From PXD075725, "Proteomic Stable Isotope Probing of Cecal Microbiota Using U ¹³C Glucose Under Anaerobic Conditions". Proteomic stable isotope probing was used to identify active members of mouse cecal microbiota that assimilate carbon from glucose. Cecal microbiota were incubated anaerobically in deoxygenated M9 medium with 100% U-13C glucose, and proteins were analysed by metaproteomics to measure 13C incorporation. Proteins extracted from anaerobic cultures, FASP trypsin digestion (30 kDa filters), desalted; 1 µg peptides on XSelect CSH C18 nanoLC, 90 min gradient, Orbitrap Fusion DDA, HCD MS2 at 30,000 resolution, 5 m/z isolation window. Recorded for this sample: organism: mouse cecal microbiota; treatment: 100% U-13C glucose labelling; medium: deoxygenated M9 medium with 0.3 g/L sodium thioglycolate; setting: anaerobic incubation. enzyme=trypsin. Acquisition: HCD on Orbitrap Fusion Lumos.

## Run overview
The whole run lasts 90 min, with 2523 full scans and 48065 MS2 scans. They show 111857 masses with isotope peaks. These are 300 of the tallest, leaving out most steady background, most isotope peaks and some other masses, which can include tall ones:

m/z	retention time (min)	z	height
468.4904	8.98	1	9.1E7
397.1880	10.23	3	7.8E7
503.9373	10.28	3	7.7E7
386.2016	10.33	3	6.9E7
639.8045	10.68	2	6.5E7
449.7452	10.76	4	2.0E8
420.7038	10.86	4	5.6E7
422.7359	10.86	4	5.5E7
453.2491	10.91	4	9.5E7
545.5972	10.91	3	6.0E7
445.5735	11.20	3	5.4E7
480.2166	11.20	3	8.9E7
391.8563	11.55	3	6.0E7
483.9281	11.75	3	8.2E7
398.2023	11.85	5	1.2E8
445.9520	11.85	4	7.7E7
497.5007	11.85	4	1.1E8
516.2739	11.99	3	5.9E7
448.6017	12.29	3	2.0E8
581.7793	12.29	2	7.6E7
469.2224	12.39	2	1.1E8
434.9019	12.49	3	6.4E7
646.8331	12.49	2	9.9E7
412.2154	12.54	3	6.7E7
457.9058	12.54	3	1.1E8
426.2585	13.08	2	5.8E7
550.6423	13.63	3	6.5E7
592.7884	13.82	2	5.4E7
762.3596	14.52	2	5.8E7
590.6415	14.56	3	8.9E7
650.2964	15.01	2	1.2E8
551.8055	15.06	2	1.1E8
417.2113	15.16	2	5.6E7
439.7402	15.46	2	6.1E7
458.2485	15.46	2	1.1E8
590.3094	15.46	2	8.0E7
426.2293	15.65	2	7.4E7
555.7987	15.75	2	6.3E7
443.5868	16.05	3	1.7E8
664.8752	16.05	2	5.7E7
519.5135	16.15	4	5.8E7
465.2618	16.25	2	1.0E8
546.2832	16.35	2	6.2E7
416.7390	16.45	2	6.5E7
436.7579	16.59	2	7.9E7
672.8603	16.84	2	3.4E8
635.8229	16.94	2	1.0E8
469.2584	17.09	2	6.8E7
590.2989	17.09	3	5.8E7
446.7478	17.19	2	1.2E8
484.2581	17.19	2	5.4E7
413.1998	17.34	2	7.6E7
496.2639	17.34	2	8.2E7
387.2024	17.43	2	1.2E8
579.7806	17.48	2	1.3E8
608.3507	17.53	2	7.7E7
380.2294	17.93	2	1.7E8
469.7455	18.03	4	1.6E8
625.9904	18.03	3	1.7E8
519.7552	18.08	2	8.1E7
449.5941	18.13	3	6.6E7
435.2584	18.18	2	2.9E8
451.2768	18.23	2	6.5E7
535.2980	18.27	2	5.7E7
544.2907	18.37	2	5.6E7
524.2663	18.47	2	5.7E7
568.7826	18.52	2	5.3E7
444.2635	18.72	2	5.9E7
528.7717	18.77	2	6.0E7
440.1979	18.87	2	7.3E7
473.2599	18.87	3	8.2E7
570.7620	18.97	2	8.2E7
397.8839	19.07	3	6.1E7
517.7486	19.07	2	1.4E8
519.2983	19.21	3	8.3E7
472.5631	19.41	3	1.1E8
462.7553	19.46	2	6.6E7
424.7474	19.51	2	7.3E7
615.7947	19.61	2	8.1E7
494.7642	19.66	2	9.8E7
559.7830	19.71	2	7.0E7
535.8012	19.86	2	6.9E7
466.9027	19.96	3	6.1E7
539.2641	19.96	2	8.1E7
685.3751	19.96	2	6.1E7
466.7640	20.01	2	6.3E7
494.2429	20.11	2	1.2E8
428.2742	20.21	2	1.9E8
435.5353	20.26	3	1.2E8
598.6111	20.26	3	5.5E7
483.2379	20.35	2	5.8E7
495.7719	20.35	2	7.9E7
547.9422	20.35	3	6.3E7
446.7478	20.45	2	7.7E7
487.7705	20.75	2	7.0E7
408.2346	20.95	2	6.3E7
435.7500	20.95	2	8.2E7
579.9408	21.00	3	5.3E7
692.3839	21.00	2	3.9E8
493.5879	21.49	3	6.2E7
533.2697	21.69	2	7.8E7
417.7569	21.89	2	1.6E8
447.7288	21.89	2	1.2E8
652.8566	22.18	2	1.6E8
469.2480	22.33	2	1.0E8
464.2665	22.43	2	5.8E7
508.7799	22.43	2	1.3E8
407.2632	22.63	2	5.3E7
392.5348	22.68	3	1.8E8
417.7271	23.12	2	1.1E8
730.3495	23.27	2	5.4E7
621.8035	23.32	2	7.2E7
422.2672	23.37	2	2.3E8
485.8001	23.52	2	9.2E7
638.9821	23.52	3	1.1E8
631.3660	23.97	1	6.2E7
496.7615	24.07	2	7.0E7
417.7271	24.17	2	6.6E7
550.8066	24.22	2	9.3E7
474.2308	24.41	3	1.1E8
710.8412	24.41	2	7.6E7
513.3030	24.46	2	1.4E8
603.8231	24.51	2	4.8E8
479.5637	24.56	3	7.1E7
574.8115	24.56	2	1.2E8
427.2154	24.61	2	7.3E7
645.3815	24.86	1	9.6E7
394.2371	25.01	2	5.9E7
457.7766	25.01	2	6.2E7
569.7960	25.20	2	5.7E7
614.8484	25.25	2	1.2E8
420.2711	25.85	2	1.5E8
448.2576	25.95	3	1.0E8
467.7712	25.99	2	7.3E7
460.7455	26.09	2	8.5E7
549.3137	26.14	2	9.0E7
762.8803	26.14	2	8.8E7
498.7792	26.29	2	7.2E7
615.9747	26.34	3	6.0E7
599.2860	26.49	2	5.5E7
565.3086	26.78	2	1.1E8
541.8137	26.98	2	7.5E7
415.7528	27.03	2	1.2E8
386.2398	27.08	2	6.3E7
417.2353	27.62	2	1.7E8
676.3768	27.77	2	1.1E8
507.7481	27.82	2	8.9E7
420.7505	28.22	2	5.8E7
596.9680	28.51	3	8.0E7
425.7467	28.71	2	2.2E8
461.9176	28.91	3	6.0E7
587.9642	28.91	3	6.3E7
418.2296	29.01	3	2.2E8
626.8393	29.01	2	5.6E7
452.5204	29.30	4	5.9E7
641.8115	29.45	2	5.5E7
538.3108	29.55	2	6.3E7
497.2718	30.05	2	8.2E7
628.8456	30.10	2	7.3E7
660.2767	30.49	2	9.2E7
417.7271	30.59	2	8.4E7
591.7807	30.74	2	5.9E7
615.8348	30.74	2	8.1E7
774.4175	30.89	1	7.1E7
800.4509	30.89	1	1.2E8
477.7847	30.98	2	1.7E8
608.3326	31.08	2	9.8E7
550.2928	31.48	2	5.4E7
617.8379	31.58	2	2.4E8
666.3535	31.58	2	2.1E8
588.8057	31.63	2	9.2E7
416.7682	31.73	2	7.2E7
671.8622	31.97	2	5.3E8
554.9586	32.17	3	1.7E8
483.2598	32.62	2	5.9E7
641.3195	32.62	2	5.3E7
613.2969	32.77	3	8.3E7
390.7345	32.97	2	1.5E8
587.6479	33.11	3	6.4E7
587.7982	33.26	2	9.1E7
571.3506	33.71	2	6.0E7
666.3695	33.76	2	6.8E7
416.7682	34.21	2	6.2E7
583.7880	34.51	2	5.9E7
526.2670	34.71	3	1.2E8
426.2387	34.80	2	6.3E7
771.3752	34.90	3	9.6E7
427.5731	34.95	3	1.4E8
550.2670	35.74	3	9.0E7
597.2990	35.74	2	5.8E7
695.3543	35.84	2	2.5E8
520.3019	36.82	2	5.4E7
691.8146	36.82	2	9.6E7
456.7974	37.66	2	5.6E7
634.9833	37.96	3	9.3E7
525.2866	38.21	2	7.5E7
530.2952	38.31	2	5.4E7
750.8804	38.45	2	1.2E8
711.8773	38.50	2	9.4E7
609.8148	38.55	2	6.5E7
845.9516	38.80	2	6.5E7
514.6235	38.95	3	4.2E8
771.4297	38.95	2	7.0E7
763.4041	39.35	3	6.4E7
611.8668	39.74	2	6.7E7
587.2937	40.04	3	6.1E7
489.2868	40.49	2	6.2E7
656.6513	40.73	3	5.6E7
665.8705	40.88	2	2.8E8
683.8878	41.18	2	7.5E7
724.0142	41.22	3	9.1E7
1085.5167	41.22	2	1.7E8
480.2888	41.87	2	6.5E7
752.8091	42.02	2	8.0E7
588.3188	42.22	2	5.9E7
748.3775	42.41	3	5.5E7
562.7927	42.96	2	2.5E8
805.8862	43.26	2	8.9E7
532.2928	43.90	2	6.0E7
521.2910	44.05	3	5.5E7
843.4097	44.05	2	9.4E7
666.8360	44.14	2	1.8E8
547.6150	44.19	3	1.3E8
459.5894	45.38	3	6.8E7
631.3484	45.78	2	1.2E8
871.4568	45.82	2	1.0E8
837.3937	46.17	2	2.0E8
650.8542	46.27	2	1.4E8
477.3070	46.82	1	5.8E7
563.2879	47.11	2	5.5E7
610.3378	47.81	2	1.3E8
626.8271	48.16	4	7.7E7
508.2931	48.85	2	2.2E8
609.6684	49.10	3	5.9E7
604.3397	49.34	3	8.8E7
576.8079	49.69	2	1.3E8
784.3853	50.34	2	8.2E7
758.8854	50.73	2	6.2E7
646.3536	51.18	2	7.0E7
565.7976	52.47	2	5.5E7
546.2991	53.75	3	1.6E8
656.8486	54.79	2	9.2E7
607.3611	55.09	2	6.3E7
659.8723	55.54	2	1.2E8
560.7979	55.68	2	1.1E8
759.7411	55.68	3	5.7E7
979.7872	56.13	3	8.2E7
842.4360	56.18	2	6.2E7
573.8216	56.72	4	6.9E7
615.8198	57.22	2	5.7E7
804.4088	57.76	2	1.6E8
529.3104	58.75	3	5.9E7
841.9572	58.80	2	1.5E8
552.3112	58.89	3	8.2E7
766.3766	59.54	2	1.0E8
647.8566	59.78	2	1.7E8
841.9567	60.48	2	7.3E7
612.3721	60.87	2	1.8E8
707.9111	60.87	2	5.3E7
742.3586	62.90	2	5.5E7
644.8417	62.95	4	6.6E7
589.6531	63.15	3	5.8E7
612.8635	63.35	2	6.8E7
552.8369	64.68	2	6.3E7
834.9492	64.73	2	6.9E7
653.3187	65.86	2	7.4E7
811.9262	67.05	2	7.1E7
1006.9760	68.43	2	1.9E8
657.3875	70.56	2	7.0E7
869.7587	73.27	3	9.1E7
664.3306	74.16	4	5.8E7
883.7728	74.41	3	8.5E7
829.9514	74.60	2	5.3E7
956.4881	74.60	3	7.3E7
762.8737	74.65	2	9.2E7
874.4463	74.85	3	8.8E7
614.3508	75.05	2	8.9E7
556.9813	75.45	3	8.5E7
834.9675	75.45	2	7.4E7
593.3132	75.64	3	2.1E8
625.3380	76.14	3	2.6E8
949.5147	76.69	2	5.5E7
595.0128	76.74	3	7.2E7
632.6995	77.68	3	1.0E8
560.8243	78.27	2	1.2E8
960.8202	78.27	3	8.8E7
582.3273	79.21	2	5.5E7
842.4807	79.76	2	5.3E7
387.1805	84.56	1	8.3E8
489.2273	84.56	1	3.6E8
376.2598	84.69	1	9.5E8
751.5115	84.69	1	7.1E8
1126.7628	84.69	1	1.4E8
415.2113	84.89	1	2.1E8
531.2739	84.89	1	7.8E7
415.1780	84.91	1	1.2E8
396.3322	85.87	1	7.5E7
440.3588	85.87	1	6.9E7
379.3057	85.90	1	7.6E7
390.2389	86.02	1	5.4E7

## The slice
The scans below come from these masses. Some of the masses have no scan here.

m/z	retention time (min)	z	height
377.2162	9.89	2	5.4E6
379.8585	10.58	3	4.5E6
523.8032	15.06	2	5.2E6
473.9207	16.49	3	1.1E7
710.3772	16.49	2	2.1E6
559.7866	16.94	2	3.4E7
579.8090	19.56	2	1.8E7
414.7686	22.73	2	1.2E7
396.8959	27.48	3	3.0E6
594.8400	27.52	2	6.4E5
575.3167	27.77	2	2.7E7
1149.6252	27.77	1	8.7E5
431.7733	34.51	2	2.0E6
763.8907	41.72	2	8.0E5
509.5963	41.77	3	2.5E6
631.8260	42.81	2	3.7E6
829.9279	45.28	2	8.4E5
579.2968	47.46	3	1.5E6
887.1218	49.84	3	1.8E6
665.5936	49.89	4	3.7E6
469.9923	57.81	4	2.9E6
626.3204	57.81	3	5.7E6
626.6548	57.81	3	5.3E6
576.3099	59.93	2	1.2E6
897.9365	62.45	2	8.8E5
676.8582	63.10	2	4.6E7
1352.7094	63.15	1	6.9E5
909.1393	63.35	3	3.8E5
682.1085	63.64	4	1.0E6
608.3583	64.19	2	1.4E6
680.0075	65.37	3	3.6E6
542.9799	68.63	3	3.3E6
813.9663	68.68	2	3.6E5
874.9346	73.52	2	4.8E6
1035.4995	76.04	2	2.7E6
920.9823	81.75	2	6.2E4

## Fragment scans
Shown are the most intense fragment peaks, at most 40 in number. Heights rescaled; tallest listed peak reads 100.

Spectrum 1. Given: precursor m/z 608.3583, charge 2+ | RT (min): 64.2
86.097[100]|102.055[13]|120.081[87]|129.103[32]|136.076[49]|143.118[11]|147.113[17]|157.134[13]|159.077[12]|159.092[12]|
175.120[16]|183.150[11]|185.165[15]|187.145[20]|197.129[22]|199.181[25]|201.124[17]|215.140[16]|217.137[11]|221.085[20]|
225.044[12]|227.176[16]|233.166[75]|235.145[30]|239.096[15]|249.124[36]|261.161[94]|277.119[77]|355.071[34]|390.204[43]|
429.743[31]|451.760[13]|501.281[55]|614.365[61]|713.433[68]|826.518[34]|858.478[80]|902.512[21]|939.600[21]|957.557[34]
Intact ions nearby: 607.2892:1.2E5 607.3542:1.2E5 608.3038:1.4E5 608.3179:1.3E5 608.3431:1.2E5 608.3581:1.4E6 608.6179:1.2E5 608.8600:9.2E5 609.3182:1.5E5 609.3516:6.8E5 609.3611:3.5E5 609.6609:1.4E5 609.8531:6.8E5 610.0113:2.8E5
Putative IDs:
  FELLVLPTQR (prob. 95%)
Marked peaks: 175.120: y1; 501.281: y4; 614.365: y5; 713.433: y6; 826.518: y7; 939.600: y8; 277.119: b2; 390.204: b3; 249.124: a2; 199.181: internal LL-CO; 227.176: internal LL; 86.097: imm. L/I; 102.055: imm. E; 120.081: imm. F

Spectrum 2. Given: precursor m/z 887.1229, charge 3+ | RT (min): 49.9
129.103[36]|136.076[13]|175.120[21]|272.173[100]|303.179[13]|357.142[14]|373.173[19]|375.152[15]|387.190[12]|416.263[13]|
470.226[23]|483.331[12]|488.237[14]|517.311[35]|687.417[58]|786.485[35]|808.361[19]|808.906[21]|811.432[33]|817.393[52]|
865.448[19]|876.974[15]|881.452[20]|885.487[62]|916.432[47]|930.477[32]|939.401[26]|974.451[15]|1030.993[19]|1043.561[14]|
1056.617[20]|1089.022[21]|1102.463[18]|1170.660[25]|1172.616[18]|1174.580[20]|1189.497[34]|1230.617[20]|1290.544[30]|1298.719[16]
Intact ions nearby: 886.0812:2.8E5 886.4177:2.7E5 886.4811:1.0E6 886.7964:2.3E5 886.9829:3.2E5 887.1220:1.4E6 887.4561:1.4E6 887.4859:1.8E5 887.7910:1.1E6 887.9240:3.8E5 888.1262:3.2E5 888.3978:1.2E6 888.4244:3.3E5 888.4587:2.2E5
Putative IDs:
  KALGITSDSDEIEKEIIGNQTNQR (prob. 90%)
Marked peaks: 175.120: y1; 303.179: y2; 817.393: y7; 930.477: y8; 1043.561: y9; 1089.022: y19(2+); 483.331: b5; 1230.617: b12; 808.906: b15(2+); 865.448: b16(2+); 881.452: p-NH3(3+); 387.190: internal EKE

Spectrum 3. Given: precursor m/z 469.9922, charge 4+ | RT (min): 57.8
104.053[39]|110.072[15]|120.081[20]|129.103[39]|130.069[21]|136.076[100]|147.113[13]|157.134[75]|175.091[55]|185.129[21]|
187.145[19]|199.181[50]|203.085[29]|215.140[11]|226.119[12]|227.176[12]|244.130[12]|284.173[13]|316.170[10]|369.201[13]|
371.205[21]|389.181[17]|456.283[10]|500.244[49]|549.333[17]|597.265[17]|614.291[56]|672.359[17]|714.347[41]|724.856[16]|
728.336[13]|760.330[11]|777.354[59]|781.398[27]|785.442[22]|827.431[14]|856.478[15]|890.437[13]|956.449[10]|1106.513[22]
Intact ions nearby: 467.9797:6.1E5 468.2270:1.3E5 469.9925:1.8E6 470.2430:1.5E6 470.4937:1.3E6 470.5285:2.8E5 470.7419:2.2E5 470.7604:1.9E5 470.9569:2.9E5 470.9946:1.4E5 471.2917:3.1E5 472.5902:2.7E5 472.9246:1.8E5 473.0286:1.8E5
Putative IDs:
  MALLDKVSEIYNESHK (prob. 99%)
Marked peaks: 147.113: y1; 284.173: y2; 371.205: y3; 500.244: y4; 614.291: y5; 777.354: y6; 389.181: y6(2+); 890.437: y7; 1106.513: y9; 724.856: y12(2+); 781.398: y13(2+); 203.085: b2; 316.170: b3; 129.103: y1-H2O; 597.265: y5-NH3; 760.330: y6-NH3; 175.091: a2; 157.134: internal AL-CO; 185.129: internal AL; 199.181: internal LL-CO; 227.176: internal LL; 244.130: internal DK; 456.283: internal LDKV; 104.053: imm. M; 110.072: imm. H; 136.076: imm. Y

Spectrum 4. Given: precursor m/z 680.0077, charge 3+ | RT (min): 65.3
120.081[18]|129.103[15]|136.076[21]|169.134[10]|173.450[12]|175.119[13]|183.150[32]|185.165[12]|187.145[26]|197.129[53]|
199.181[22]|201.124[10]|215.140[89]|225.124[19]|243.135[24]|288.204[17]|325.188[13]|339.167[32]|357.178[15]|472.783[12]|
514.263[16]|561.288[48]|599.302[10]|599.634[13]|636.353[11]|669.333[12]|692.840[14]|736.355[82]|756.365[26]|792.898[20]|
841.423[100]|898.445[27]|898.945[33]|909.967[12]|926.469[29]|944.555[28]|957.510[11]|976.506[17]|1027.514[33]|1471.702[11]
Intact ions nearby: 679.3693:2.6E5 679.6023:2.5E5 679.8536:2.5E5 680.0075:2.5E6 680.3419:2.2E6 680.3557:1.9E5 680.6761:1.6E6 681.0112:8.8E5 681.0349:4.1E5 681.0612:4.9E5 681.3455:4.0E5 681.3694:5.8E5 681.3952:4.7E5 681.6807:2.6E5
Putative IDs:
  EINPISDELTGLSHDELR (prob. 99%)
Marked peaks: 175.119: y1; 288.204: y2; 669.333: y5; 756.365: y6; 926.469: y8; 1027.514: y9; 514.263: y9(2+); 692.840: y12(2+); 1471.702: y13; 736.355: y13(2+); 792.898: y14(2+); 841.423: y15(2+); 561.288: y15(3+); 898.445: y16(2+); 599.302: y16(3+); 243.135: b2; 357.178: b3; 225.124: b2-H2O; 339.167: b3-H2O; 215.140: a2; 201.124: internal IS; 325.188: internal INP; 599.634: y16(3+)+i; 898.945: y16(2+)+i

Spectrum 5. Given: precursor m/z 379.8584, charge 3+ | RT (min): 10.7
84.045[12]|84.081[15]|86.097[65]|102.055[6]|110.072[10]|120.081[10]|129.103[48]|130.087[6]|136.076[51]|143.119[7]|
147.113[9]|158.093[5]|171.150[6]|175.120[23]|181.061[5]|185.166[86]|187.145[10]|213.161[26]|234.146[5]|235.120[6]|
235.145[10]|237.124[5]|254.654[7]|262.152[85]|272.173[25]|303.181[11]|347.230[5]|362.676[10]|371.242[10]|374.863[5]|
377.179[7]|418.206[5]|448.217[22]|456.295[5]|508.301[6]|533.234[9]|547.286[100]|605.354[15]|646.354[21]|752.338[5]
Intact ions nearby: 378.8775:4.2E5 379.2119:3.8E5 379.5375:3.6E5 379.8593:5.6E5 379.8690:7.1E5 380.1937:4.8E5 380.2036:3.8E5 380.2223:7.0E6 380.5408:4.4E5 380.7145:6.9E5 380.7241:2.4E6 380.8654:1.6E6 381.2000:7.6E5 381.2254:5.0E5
Putative IDs: not identified

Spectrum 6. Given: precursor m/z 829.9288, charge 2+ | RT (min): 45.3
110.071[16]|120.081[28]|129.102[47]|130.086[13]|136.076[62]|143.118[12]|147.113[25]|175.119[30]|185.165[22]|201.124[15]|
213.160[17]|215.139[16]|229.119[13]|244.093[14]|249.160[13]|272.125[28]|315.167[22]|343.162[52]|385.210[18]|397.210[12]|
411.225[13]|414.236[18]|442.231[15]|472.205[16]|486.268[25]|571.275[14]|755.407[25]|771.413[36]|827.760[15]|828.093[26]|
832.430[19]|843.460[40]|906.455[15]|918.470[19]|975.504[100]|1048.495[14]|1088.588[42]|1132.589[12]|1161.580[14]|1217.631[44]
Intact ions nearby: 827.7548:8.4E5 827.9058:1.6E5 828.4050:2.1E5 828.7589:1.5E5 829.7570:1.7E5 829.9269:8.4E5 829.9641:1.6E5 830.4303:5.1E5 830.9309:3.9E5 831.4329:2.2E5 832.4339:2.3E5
Putative IDs:
  VGDAVEIFGPNASVQR (prob. 90%)
Marked peaks: 175.119: y1; 771.413: y7; 975.504: y9; 1088.588: y10; 1217.631: y11; 272.125: b3; 343.162: b4; 442.231: b5; 571.275: b6; 129.102: a2; 315.167: a4; 414.236: a5; 201.124: internal VE-CO; 229.119: internal VE; 244.093: internal GDA; 120.081: imm. F

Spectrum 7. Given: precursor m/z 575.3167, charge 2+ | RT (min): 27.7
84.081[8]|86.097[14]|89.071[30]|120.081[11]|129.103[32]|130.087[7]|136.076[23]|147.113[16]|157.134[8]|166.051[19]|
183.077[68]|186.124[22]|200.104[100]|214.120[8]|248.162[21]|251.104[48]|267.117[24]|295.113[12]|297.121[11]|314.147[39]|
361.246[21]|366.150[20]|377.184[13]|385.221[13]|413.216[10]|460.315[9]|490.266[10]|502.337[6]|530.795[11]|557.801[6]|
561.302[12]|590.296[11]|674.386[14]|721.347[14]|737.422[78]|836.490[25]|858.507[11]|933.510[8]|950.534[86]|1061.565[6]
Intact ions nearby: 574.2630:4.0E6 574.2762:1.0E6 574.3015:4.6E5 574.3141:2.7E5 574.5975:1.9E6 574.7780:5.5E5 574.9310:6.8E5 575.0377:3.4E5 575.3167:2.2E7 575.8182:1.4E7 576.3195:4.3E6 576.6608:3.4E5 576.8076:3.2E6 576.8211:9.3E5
Putative IDs:
  AQNVYNVLTK (prob. 99%)
Marked peaks: 147.113: y1; 248.162: y2; 361.246: y3; 460.315: y4; 737.422: y6; 836.490: y7; 950.534: y8; 200.104: b2; 314.147: b3; 413.216: b4; 129.103: y1-H2O; 130.087: y1-NH3; 933.510: y8-NH3; 1061.565: y9-NH3; 530.795: y9-H2O(2+); 183.077: b2-NH3; 297.121: b3-NH3; 385.221: a4; 186.124: internal NV-CO; 214.120: internal NV; 377.184: internal NVY; 490.266: internal YNVL; 84.081: imm. K-NH3; 86.097: imm. L/I; 136.076: imm. Y

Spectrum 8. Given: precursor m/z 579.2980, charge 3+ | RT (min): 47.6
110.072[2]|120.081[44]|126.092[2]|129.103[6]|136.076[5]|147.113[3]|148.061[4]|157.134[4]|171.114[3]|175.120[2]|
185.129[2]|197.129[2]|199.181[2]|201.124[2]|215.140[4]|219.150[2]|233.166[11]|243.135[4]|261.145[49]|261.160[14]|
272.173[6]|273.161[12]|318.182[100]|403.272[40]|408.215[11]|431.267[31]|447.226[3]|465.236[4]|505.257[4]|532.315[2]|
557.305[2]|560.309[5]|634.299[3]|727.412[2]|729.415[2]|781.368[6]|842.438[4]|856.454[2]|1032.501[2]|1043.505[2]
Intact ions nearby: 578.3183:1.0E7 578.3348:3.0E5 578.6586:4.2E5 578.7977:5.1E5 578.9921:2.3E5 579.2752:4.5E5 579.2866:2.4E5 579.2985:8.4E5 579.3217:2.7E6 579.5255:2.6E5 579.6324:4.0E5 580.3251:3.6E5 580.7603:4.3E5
Putative IDs:
  KLSAQANEIFEGLC[+57.0215]R (prob. 90%)
Marked peaks: 175.120: y1; 505.257: y4; 634.299: y5; 781.368: y6; 842.438: b8; 120.081: imm. F

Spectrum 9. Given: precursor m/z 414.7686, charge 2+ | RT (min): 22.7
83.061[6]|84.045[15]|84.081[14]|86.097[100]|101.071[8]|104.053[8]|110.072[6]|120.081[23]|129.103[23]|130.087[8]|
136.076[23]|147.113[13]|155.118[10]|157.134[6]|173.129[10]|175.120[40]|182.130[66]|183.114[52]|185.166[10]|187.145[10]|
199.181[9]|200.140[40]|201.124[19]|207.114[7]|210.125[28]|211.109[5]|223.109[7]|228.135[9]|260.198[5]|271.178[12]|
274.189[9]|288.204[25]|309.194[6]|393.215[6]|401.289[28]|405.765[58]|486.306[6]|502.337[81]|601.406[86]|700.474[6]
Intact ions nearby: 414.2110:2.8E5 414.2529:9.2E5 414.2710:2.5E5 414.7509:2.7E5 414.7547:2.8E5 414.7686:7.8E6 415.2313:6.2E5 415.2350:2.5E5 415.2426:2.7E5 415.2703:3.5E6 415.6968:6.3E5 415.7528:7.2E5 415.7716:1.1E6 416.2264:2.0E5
Putative IDs:
  QVVTILR (prob. 95%)
Marked peaks: 175.120: y1; 288.204: y2; 401.289: y3; 502.337: y4; 601.406: y5; 700.474: y6; 228.135: b2; 271.178: y2-NH3; 210.125: b2-H2O; 211.109: b2-NH3; 309.194: b3-H2O; 101.071: a1; 200.140: a2; 405.765: p-H2O(2+); 173.129: internal VT-CO; 183.114: internal VT-H2O; 201.124: internal VT; 84.045: imm. Q-NH3; 86.097: imm. L/I

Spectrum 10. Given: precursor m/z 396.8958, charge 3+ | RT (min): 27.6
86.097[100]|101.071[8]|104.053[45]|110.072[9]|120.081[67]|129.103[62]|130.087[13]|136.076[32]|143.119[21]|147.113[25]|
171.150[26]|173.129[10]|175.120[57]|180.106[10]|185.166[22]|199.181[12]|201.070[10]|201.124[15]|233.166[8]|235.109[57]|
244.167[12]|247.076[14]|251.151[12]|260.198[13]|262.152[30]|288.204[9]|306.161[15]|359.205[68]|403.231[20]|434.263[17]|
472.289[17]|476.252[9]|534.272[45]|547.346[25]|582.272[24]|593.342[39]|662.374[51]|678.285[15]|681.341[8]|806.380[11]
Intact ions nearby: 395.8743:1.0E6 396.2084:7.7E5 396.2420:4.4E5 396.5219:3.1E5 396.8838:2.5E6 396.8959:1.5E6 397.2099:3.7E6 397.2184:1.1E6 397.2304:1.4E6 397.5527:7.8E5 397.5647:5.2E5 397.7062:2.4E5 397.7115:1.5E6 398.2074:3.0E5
Putative IDs:
  AKEFIQLPSR (prob. 98%)
Marked peaks: 175.120: y1; 262.152: y2; 359.205: y3; 180.106: y3(2+); 472.289: y4; 476.252: b4; 86.097: imm. L/I; 101.071: imm. Q; 120.081: imm. F

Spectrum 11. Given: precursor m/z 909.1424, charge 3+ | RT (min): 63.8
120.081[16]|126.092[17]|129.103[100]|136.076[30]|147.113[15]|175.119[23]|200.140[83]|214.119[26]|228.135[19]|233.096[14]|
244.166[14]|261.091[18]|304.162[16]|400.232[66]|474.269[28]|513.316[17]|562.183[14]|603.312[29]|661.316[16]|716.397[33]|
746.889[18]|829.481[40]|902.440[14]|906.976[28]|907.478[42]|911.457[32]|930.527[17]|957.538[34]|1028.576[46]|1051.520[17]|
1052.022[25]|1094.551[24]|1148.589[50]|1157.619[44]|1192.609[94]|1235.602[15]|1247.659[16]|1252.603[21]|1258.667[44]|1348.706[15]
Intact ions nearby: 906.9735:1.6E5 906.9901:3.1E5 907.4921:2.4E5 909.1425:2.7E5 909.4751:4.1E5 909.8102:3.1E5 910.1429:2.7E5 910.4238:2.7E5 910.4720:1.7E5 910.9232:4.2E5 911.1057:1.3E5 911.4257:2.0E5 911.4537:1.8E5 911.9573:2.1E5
Putative IDs:
  AAAKPVPVLEGFREITADQAPAWC[+57.0215]K (prob. 60%)
Marked peaks: 147.113: y1; 661.316: y5; 1094.551: y19(2+); 1192.609: y21(2+); 214.119: b3; 129.103: y1-H2O; 1247.659: y22-H2O(2+); 120.081: imm. F

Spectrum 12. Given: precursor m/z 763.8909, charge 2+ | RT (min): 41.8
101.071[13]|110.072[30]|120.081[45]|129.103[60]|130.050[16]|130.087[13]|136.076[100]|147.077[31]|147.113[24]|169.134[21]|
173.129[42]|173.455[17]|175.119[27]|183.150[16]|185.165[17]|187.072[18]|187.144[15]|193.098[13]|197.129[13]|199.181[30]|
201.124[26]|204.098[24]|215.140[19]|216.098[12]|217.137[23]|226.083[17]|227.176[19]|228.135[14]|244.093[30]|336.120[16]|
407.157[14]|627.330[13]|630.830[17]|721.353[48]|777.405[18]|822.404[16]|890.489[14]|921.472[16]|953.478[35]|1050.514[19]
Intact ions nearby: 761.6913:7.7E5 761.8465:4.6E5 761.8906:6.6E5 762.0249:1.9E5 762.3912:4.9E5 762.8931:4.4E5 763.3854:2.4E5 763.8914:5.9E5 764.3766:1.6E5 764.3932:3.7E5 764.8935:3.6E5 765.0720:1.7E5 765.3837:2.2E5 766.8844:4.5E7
Putative IDs:
  LLFEHHIFTGGAGQ (prob. 80%)
Marked peaks: 147.077: y1; 204.098: y2; 227.176: b2; 777.405: b6; 890.489: b7; 130.050: y1-NH3; 187.072: y2-NH3; 199.181: a2; 216.098: internal TGG; 101.071: imm. Q; 110.072: imm. H; 120.081: imm. F

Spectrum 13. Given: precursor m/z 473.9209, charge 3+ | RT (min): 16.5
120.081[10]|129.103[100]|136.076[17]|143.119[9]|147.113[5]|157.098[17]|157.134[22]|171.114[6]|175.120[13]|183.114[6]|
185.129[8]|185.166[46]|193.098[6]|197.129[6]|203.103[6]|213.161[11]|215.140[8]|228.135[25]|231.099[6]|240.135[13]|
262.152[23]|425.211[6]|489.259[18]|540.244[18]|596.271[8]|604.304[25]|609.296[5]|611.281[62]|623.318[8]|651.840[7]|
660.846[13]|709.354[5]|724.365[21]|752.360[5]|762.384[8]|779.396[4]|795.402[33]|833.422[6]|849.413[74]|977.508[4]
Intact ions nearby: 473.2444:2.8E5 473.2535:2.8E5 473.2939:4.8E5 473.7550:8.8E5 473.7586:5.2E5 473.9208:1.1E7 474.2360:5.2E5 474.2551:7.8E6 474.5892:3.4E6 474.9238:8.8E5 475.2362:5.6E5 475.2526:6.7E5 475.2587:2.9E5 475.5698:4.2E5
Putative IDs:
  VLTEKPEGYVER (prob. 99%)
Marked peaks: 175.120: y1; 623.318: y5; 752.360: y6; 849.413: y7; 425.211: y7(2+); 977.508: y8; 489.259: y8(2+); 604.304: y10(2+); 660.846: y11(2+); 213.161: b2; 651.840: y11-H2O(2+); 185.166: a2; 136.076: imm. Y

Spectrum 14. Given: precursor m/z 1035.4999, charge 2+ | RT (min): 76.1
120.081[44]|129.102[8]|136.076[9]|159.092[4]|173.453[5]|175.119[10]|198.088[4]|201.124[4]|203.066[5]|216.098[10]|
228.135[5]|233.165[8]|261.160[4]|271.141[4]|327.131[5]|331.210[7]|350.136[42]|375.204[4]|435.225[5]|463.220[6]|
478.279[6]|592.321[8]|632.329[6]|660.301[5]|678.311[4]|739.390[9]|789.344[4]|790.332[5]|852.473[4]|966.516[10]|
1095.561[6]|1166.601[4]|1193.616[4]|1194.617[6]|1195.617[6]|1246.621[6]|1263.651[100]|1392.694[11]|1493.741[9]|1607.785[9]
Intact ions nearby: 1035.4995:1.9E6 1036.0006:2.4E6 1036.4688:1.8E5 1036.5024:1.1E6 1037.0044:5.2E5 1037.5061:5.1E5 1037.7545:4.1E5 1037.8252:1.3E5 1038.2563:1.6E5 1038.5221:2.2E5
Putative IDs:
  SDFINTEPAENLFNFGVR (prob. 99%)
Marked peaks: 175.119: y1; 331.210: y3; 478.279: y4; 592.321: y5; 739.390: y6; 852.473: y7; 966.516: y8; 1095.561: y9; 1166.601: y10; 1263.651: y11; 632.329: y11(2+); 1392.694: y12; 1493.741: y13; 1607.785: y14; 203.066: b2; 350.136: b3; 463.220: b4; 678.311: b6; 1246.621: y11-NH3; 660.301: b6-H2O; 789.344: b7-H2O; 790.332: b7-NH3; 435.225: a4; 198.088: internal NT-H2O; 216.098: internal NT; 228.135: internal IN; 233.165: internal FI-CO; 261.160: internal FI; 375.204: internal FIN; 120.081: imm. F

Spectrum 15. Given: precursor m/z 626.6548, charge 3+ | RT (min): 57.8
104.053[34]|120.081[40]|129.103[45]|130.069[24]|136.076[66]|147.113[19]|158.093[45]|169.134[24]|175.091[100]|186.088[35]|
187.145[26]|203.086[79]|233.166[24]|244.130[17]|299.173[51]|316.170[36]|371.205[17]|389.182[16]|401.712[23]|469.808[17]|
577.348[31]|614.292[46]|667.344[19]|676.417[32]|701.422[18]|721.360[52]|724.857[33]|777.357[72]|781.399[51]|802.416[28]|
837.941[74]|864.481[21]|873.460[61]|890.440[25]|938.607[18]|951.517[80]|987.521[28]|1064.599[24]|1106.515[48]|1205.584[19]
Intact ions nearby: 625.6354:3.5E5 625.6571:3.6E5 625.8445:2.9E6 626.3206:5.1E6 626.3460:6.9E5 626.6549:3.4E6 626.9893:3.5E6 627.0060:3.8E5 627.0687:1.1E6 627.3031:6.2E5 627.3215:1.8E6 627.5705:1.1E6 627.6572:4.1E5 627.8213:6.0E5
Putative IDs:
  MALLDKVSEIYNESHK as its M+1 isotope (prob. 99%)
Marked peaks: 147.113: y1; 371.205: y3; 614.292: y5; 777.357: y6; 389.182: y6(2+); 890.440: y7; 1106.515: y9; 1205.584: y10; 667.344: y11(2+); 724.857: y12(2+); 781.399: y13(2+); 837.941: y14(2+); 873.460: y15(2+); 203.086: b2; 316.170: b3; 987.521: b9; 129.103: y1-H2O; 175.091: a2; 244.130: internal DK; 104.053: imm. M; 136.076: imm. Y

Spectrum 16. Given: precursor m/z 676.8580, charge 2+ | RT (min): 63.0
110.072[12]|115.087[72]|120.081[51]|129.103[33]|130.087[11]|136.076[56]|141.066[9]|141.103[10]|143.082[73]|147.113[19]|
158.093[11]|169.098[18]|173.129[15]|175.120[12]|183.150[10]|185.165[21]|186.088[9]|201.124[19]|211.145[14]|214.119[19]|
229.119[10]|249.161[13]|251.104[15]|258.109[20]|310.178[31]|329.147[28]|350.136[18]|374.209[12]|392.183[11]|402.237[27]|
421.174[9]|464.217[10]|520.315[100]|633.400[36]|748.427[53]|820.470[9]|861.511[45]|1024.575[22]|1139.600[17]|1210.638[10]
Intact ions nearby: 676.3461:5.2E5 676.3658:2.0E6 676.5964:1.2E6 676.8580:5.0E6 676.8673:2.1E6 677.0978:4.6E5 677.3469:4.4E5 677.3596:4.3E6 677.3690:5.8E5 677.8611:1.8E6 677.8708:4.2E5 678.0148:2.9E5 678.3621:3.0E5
Putative IDs:
  AAADYLDLPLYK (prob. 99%)
Marked peaks: 147.113: y1; 310.178: y2; 520.315: y4; 633.400: y5; 748.427: y6; 861.511: y7; 1024.575: y8; 1139.600: y9; 1210.638: y10; 143.082: b2; 214.119: b3; 329.147: b4; 129.103: y1-H2O; 130.087: y1-NH3; 115.087: a2; 183.150: internal LP-CO; 201.124: internal LD-CO; 211.145: internal LP; 229.119: internal LD; 258.109: internal AAD; 350.136: internal ADY; 374.209: internal PLY; 392.183: internal DYL; 421.174: internal AADY; 136.076: imm. Y

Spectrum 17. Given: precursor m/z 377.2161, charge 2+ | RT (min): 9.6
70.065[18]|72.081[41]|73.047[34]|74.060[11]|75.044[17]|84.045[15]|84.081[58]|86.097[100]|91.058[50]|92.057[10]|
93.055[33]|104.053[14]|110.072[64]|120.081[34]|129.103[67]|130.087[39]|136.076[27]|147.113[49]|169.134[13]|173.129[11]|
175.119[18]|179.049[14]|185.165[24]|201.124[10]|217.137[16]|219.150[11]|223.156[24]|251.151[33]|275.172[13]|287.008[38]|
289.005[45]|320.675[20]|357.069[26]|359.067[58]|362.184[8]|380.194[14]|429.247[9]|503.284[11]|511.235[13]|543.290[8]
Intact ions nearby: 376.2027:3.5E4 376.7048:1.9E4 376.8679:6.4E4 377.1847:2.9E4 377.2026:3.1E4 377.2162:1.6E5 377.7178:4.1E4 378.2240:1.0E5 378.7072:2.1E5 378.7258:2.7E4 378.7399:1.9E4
Putative IDs:
  LHIDAGK (prob. 45%)
Marked peaks: 147.113: y1; 275.172: y3; 503.284: y5; 320.675: y6(2+); 251.151: b2; 129.103: y1-H2O; 130.087: y1-NH3; 223.156: a2; 84.081: imm. K-NH3; 86.097: imm. L/I; 110.072: imm. H

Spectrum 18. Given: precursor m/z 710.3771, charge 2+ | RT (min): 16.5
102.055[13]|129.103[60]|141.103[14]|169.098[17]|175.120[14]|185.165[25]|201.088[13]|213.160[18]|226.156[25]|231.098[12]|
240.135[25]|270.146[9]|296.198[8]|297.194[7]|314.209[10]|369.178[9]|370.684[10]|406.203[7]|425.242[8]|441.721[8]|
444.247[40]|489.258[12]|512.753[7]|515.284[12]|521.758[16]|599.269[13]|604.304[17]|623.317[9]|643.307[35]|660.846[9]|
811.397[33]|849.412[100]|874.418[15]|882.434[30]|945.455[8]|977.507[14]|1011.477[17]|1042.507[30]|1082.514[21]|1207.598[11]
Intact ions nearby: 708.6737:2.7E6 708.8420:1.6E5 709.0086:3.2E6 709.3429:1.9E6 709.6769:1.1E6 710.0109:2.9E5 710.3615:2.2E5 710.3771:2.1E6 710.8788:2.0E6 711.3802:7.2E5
The same neutral mass as scan 13, at another charge and at about the same time. Shared peaks include scan 13's b2, y1, y5, y7, y8, y8(2+), y10(2+) and y11(2+).
Putative IDs:
  VLTEKPEGYVER (prob. 99%)
Marked peaks: 175.120: y1; 623.317: y5; 849.412: y7; 977.507: y8; 489.258: y8(2+); 1207.598: y10; 604.304: y10(2+); 660.846: y11(2+); 213.160: b2; 314.209: b3; 296.198: b3-H2O; 425.242: b4-H2O; 185.165: a2; 102.055: imm. E

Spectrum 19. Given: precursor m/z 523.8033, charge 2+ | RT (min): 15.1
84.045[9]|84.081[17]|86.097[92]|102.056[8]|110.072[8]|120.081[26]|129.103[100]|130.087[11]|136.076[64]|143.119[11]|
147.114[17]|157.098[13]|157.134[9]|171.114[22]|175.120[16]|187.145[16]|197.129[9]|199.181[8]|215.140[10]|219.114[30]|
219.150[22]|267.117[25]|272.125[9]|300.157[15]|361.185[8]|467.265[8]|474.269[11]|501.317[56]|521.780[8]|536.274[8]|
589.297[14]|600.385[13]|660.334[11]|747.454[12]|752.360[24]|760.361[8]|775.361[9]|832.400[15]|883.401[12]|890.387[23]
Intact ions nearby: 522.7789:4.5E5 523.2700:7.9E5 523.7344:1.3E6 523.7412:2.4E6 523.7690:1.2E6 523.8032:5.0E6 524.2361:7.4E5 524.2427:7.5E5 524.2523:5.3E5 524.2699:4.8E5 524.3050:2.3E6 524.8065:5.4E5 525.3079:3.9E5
Putative IDs:
  LGEFVPTRK (prob. 99%)
Marked peaks: 147.114: y1; 501.317: y4; 600.385: y5; 747.454: y6; 467.265: y8(2+); 171.114: b2; 300.157: b3; 129.103: y1-H2O; 130.087: y1-NH3; 143.119: a2; 84.045: imm. E-H2O; 84.081: imm. K-NH3; 86.097: imm. L/I; 102.056: imm. E; 120.081: imm. F

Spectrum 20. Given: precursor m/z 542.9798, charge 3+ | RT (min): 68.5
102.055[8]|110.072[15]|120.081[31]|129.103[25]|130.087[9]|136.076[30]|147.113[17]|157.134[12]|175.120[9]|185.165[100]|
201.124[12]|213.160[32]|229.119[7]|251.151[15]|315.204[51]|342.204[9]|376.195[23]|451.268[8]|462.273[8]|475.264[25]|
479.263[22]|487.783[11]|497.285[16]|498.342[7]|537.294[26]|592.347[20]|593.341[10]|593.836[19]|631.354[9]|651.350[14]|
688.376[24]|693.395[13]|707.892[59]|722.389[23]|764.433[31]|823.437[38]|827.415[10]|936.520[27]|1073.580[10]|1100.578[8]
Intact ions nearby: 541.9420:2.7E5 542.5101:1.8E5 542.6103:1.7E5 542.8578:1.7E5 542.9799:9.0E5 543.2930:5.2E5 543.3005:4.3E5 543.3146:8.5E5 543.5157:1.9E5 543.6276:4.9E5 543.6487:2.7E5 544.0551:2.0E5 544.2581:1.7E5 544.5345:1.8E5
Putative IDs:
  VLLDIHITPYFPAK (prob. 99%)
Marked peaks: 147.113: y1; 315.204: y3; 462.273: y4; 722.389: y6; 823.437: y7; 936.520: y8; 1073.580: y9; 537.294: y9(2+); 593.836: y10(2+); 651.350: y11(2+); 707.892: y12(2+); 764.433: y13(2+); 213.160: b2; 129.103: y1-H2O; 130.087: y1-NH3; 201.124: y2-NH3; 185.165: a2; 229.119: internal LD; 251.151: internal IH; 342.204: internal LLD; 479.263: internal LDIH; 110.072: imm. H; 120.081: imm. F; 136.076: imm. Y

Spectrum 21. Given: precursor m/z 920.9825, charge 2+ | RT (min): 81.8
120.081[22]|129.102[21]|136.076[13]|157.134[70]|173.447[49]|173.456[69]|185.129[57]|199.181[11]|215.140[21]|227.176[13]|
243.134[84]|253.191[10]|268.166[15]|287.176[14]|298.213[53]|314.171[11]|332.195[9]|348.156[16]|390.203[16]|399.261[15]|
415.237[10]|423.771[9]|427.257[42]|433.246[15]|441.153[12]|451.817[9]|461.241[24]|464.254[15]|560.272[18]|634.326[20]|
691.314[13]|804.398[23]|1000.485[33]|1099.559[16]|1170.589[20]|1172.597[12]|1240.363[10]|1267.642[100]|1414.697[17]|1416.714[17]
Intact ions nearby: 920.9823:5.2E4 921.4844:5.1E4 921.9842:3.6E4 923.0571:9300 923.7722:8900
Putative IDs:
  AIIEFPAVYEMLSVMK (prob. 99%)
Marked peaks: 464.254: y4; 1000.485: y8; 1099.559: y9; 1170.589: y10; 1267.642: y11; 634.326: y11(2+); 1414.697: y12; 185.129: b2; 298.213: b3; 427.257: b4; 129.102: y1-H2O; 157.134: a2; 399.261: a4; 199.181: internal II-CO; 215.140: internal IE-CO; 227.176: internal II; 243.134: internal IE; 268.166: internal PAV; 390.203: internal IEF; 415.237: internal FPAV; 560.272: internal PAVYE; 691.314: internal PAVYEM; 120.081: imm. F; 136.076: imm. Y

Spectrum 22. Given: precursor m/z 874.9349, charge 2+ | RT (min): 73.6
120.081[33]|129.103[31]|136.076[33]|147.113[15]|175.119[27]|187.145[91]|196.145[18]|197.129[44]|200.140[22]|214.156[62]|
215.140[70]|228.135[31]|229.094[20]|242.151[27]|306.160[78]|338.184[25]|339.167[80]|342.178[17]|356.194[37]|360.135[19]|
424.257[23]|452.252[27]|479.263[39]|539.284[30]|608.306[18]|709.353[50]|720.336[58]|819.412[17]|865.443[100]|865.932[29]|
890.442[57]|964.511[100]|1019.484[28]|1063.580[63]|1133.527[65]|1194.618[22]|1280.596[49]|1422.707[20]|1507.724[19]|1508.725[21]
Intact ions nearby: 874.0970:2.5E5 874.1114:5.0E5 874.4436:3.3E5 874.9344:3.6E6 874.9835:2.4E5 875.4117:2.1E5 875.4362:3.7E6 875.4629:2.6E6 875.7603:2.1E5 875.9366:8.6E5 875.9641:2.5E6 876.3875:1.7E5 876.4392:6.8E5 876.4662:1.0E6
Putative IDs:
  QINLFNEGIGLEDMR (prob. 99%)
Marked peaks: 175.119: y1; 306.160: y2; 720.336: y6; 890.442: y8; 1019.484: y9; 1133.527: y10; 1280.596: y11; 1507.724: y13; 242.151: b2; 356.194: b3; 338.184: b3-H2O; 339.167: b3-NH3; 452.252: b4-NH3; 214.156: a2; 865.932: p-H2O(2+); 200.140: internal IN-CO; 228.135: internal IN; 120.081: imm. F; 1508.725: y13+i

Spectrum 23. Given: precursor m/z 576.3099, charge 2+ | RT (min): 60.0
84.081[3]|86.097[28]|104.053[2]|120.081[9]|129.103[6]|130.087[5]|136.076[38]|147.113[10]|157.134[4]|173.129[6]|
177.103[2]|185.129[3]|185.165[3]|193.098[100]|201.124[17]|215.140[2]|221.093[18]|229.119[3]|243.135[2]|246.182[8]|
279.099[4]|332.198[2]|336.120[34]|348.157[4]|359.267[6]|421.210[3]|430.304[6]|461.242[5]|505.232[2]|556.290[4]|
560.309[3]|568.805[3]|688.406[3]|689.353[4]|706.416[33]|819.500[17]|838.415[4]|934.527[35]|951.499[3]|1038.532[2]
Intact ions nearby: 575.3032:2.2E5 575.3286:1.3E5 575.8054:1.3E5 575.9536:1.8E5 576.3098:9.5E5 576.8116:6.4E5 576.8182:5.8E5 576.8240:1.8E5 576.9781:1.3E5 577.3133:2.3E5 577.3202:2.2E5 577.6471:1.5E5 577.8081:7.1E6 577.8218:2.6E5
Putative IDs:
  ISLADNMLFK (prob. 85%)
Marked peaks: 147.113: y1; 838.415: y7; 951.499: y8; 1038.532: y9; 201.124: b2; 129.103: y1-H2O; 130.087: y1-NH3; 173.129: a2; 84.081: imm. K-NH3; 86.097: imm. L/I; 104.053: imm. M; 120.081: imm. F

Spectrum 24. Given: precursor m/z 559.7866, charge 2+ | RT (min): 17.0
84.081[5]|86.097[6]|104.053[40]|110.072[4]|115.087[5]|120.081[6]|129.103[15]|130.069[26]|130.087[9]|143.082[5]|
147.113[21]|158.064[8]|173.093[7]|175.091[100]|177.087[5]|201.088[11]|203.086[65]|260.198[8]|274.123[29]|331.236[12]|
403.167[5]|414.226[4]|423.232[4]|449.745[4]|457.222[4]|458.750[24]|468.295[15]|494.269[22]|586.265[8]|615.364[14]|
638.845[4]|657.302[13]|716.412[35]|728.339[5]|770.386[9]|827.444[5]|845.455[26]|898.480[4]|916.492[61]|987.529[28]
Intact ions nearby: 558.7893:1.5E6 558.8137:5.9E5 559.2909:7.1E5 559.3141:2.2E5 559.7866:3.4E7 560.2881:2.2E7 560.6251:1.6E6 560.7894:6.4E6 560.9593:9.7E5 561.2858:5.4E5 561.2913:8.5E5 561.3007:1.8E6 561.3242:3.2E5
Putative IDs:
  MAAETFHALK (prob. 99%)
Marked peaks: 147.113: y1; 260.198: y2; 331.236: y3; 468.295: y4; 615.364: y5; 716.412: y6; 845.455: y7; 423.232: y7(2+); 916.492: y8; 458.750: y8(2+); 987.529: y9; 494.269: y9(2+); 203.086: b2; 274.123: b3; 403.167: b4; 129.103: y1-H2O; 130.087: y1-NH3; 827.444: y7-H2O; 414.226: y7-H2O(2+); 898.480: y8-H2O; 449.745: y8-H2O(2+); 175.091: a2; 115.087: internal AA-CO; 143.082: internal AA; 173.093: internal AE-CO; 201.088: internal AE; 457.222: internal TFHA; 84.081: imm. K-NH3; 86.097: imm. L/I; 104.053: imm. M; 110.072: imm. H; 120.081: imm. F

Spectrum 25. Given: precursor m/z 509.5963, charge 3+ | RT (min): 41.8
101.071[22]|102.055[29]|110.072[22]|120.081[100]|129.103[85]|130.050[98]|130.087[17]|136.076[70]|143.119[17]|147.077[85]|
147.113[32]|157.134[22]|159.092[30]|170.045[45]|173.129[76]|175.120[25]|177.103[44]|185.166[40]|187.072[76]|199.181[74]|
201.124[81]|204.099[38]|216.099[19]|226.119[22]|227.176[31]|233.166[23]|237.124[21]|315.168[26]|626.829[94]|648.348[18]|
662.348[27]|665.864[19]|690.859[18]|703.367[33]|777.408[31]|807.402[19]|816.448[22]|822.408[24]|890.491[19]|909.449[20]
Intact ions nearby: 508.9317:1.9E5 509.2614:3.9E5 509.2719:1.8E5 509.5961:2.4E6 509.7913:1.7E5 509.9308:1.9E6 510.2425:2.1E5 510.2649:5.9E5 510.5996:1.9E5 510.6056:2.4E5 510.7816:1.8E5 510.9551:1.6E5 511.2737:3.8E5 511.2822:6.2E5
Putative IDs:
  LLFEHHIFTGGAGQ (prob. 90%)
Marked peaks: 147.077: y1; 204.099: y2; 227.176: b2; 777.408: b6; 890.491: b7; 626.829: b11(2+); 662.348: b12(2+); 690.859: b13(2+); 130.050: y1-NH3; 187.072: y2-NH3; 199.181: a2; 216.099: internal TGG; 101.071: imm. Q; 102.055: imm. E; 110.072: imm. H; 120.081: imm. F

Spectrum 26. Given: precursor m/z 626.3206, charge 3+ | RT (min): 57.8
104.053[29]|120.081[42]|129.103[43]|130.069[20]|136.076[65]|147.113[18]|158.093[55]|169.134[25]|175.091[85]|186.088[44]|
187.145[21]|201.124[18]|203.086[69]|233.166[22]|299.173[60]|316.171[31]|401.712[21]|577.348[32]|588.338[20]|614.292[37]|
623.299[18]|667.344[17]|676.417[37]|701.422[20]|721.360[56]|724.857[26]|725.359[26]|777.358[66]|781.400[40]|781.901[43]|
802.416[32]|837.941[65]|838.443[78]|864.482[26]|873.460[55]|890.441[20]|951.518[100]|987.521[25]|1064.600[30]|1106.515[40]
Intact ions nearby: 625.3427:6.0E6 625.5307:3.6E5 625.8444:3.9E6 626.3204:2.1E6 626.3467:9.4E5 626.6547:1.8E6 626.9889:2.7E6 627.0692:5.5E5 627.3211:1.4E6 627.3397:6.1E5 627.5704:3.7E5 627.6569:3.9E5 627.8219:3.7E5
The same neutral mass as scan 3, at another charge and at about the same time. Recurring here: that scan's b3, y1, y5, y6, y7, y9, y12(2+) and y13(2+).
Putative IDs:
  MALLDKVSEIYNESHK (prob. 99%)
Marked peaks: 147.113: y1; 614.292: y5; 777.358: y6; 890.441: y7; 1106.515: y9; 667.344: y11(2+); 724.857: y12(2+); 781.400: y13(2+); 837.941: y14(2+); 873.460: y15(2+); 203.086: b2; 316.171: b3; 987.521: b9; 129.103: y1-H2O; 175.091: a2; 104.053: imm. M; 136.076: imm. Y; 725.359: y12(2+)+i; 781.901: y13(2+)+i; 838.443: y14(2+)+i

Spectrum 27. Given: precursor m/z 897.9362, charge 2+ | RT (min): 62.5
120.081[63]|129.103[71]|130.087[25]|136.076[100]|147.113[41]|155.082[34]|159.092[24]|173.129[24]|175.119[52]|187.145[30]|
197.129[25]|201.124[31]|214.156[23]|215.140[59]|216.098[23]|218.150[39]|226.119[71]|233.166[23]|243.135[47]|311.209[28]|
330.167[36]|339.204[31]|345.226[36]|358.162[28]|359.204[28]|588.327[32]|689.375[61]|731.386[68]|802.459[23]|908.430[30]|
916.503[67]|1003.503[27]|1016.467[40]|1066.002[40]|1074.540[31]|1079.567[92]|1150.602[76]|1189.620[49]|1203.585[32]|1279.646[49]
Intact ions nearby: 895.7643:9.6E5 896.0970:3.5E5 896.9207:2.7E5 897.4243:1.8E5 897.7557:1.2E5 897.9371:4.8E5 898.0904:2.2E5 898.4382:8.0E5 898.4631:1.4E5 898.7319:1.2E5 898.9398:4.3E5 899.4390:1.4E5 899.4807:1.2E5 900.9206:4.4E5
Putative IDs:
  IEDSAEAYNITGWGLR (prob. 99%)
Marked peaks: 175.119: y1; 345.226: y3; 588.327: y5; 689.375: y6; 802.459: y7; 916.503: y8; 1079.567: y9; 1150.602: y10; 1279.646: y11; 243.135: b2; 358.162: b3; 215.140: a2; 330.167: a3; 136.076: imm. Y; 159.092: imm. W

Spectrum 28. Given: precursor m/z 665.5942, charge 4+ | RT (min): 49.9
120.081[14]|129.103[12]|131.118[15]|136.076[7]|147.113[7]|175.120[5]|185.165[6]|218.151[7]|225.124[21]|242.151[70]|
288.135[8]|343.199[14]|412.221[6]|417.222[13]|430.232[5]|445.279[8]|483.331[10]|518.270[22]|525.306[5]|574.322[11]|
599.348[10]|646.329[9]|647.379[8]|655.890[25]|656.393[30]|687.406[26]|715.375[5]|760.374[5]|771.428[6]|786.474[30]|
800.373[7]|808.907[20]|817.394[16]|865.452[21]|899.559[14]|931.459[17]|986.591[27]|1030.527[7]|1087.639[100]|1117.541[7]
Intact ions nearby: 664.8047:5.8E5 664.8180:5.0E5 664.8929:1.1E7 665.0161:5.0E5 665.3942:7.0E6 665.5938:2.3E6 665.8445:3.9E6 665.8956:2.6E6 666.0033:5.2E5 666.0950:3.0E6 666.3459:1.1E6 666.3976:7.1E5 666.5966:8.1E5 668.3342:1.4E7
Same neutral mass as scan 2, at another charge and at about the same time. The peaks in common include that scan's b5, b15(2+), b16(2+), y1 and y7.
Putative IDs:
  KALGITSDSDEIEKEIIGNQTNQR (prob. 90%)
Marked peaks: 175.120: y1; 417.222: y3; 518.270: y4; 646.329: y5; 760.374: y6; 817.394: y7; 715.375: y12(2+); 483.331: b5; 1117.541: b11; 808.907: b15(2+); 865.452: b16(2+); 800.373: y7-NH3; 242.151: internal ALG

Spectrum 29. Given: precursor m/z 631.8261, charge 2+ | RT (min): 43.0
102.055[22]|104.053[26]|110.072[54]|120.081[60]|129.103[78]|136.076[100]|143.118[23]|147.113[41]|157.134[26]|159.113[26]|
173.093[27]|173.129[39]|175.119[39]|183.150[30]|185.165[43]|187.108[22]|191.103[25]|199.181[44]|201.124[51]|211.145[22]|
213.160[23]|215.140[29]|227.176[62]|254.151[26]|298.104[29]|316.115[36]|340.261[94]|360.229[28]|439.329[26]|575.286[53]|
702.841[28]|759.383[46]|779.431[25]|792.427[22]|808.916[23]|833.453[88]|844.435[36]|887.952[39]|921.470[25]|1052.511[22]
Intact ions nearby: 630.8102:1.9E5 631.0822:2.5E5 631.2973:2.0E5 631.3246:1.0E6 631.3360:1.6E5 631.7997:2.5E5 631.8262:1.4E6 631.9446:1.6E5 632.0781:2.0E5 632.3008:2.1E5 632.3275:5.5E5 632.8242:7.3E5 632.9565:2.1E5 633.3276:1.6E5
Putative IDs:
  LPMEFAVEAQK (prob. 99%)
Marked peaks: 147.113: y1; 792.427: y7; 921.470: y8; 1052.511: y9; 575.286: y10(2+); 211.145: b2; 129.103: y1-H2O; 183.150: a2; 102.055: imm. E; 104.053: imm. M; 120.081: imm. F

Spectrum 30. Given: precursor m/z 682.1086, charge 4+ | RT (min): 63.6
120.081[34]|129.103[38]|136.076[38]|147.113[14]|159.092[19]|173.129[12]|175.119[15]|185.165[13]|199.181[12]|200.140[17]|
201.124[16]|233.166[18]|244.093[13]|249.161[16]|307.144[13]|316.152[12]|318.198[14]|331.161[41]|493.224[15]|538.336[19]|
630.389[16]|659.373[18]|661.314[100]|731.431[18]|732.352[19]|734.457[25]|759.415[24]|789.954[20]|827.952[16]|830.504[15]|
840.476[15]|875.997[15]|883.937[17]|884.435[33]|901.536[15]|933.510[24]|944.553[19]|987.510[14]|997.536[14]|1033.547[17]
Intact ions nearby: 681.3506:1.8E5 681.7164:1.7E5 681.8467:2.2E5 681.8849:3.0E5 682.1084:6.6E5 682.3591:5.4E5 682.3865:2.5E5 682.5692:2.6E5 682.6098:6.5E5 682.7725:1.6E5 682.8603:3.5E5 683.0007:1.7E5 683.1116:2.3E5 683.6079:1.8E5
Putative IDs:
  AAAKPVPVLEGFREITADQAPAWC[+57.0215]K (prob. 99%)
Marked peaks: 147.113: y1; 307.144: y2; 493.224: y3; 661.314: y5; 331.161: y5(2+); 732.352: y6; 538.336: b6; 318.198: b7(2+); 734.457: b8; 789.954: b15(2+); 840.476: b16(2+); 875.997: b17(2+); 933.510: b18(2+); 997.536: b19(2+); 129.103: y1-H2O; 200.140: internal AK; 244.093: internal DQ; 120.081: imm. F; 159.092: imm. W

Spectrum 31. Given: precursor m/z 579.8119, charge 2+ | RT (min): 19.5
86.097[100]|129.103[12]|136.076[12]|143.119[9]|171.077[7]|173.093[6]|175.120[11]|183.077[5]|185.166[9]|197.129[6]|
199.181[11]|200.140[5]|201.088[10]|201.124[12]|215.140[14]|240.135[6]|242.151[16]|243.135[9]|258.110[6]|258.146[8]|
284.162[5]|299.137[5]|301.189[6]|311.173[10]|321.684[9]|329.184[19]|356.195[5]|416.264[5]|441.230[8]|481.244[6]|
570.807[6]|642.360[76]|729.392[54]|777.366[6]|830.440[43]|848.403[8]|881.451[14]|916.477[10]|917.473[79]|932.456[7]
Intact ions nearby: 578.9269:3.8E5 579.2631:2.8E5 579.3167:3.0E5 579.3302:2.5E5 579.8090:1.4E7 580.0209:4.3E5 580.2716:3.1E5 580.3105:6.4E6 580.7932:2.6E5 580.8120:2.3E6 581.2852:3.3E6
Putative IDs:
  AGISTSPEQLR (prob. 99%)
Marked peaks: 175.120: y1; 416.264: y3; 642.360: y5; 321.684: y5(2+); 729.392: y6; 830.440: y7; 917.473: y8; 242.151: b3; 329.184: b4; 356.195: y6-H2O(2+); 311.173: b4-H2O; 301.189: a4; 570.807: p-H2O(2+); 201.124: internal IS; 240.135: internal GIS-H2O; 258.110: internal EQ; 258.146: internal GIS; 86.097: imm. L/I

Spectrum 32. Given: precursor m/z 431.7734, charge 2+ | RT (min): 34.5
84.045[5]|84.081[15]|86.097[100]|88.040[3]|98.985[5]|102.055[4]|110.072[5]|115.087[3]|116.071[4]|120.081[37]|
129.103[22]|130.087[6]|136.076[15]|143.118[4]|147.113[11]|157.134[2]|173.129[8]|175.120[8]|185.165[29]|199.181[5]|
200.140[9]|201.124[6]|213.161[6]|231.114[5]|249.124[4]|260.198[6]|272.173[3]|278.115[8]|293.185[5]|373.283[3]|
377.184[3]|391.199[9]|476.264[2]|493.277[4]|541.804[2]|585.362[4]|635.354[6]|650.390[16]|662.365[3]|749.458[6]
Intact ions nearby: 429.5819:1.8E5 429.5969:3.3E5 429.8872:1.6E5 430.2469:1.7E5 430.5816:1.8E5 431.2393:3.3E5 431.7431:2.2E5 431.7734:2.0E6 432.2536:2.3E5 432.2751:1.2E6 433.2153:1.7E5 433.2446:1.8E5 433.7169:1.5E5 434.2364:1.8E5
Putative IDs:
  LVYNLIK (prob. 75%)
Marked peaks: 147.113: y1; 260.198: y2; 373.283: y3; 650.390: y5; 749.458: y6; 213.161: b2; 129.103: y1-H2O; 130.087: y1-NH3; 185.165: a2; 278.115: internal YN; 377.184: internal VYN; 391.199: internal YNL; 84.081: imm. K-NH3; 86.097: imm. L/I; 136.076: imm. Y

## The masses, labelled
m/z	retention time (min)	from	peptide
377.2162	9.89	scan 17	LHIDAGK (only a guess)
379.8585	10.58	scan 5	not assigned
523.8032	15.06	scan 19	LGEFVPTRK
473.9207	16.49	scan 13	VLTEKPEGYVER
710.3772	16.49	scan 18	VLTEKPEGYVER
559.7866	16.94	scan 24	MAAETFHALK
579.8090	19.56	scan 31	AGISTSPEQLR
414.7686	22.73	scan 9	QVVTILR
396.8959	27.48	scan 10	AKEFIQLPSR
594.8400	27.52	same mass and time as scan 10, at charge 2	AKEFIQLPSR
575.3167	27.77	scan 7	AQNVYNVLTK
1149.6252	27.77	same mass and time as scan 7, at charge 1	AQNVYNVLTK
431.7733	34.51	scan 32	LVYNLIK (uncertain)
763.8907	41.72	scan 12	LLFEHHIFTGGAGQ (uncertain)
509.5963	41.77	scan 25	LLFEHHIFTGGAGQ
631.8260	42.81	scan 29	LPMEFAVEAQK
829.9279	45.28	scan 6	VGDAVEIFGPNASVQR
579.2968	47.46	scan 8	KLSAQANEIFEGLC[+57.0215]R
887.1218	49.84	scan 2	KALGITSDSDEIEKEIIGNQTNQR
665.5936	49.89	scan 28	KALGITSDSDEIEKEIIGNQTNQR
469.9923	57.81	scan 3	MALLDKVSEIYNESHK
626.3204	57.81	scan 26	MALLDKVSEIYNESHK
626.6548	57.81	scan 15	MALLDKVSEIYNESHK as its M+1 isotope
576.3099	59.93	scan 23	ISLADNMLFK
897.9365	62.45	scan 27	IEDSAEAYNITGWGLR
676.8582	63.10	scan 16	AAADYLDLPLYK
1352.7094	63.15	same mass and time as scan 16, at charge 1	AAADYLDLPLYK
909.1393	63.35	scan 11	AAAKPVPVLEGFREITADQAPAWC[+57.0215]K (uncertain)
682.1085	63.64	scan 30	AAAKPVPVLEGFREITADQAPAWC[+57.0215]K
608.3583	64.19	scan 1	FELLVLPTQR
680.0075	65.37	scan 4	EINPISDELTGLSHDELR
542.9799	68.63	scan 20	VLLDIHITPYFPAK
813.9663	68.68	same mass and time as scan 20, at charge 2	VLLDIHITPYFPAK
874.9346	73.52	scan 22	QINLFNEGIGLEDMR
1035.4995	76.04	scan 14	SDFINTEPAENLFNFGVR
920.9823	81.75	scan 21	AIIEFPAVYEMLSVMK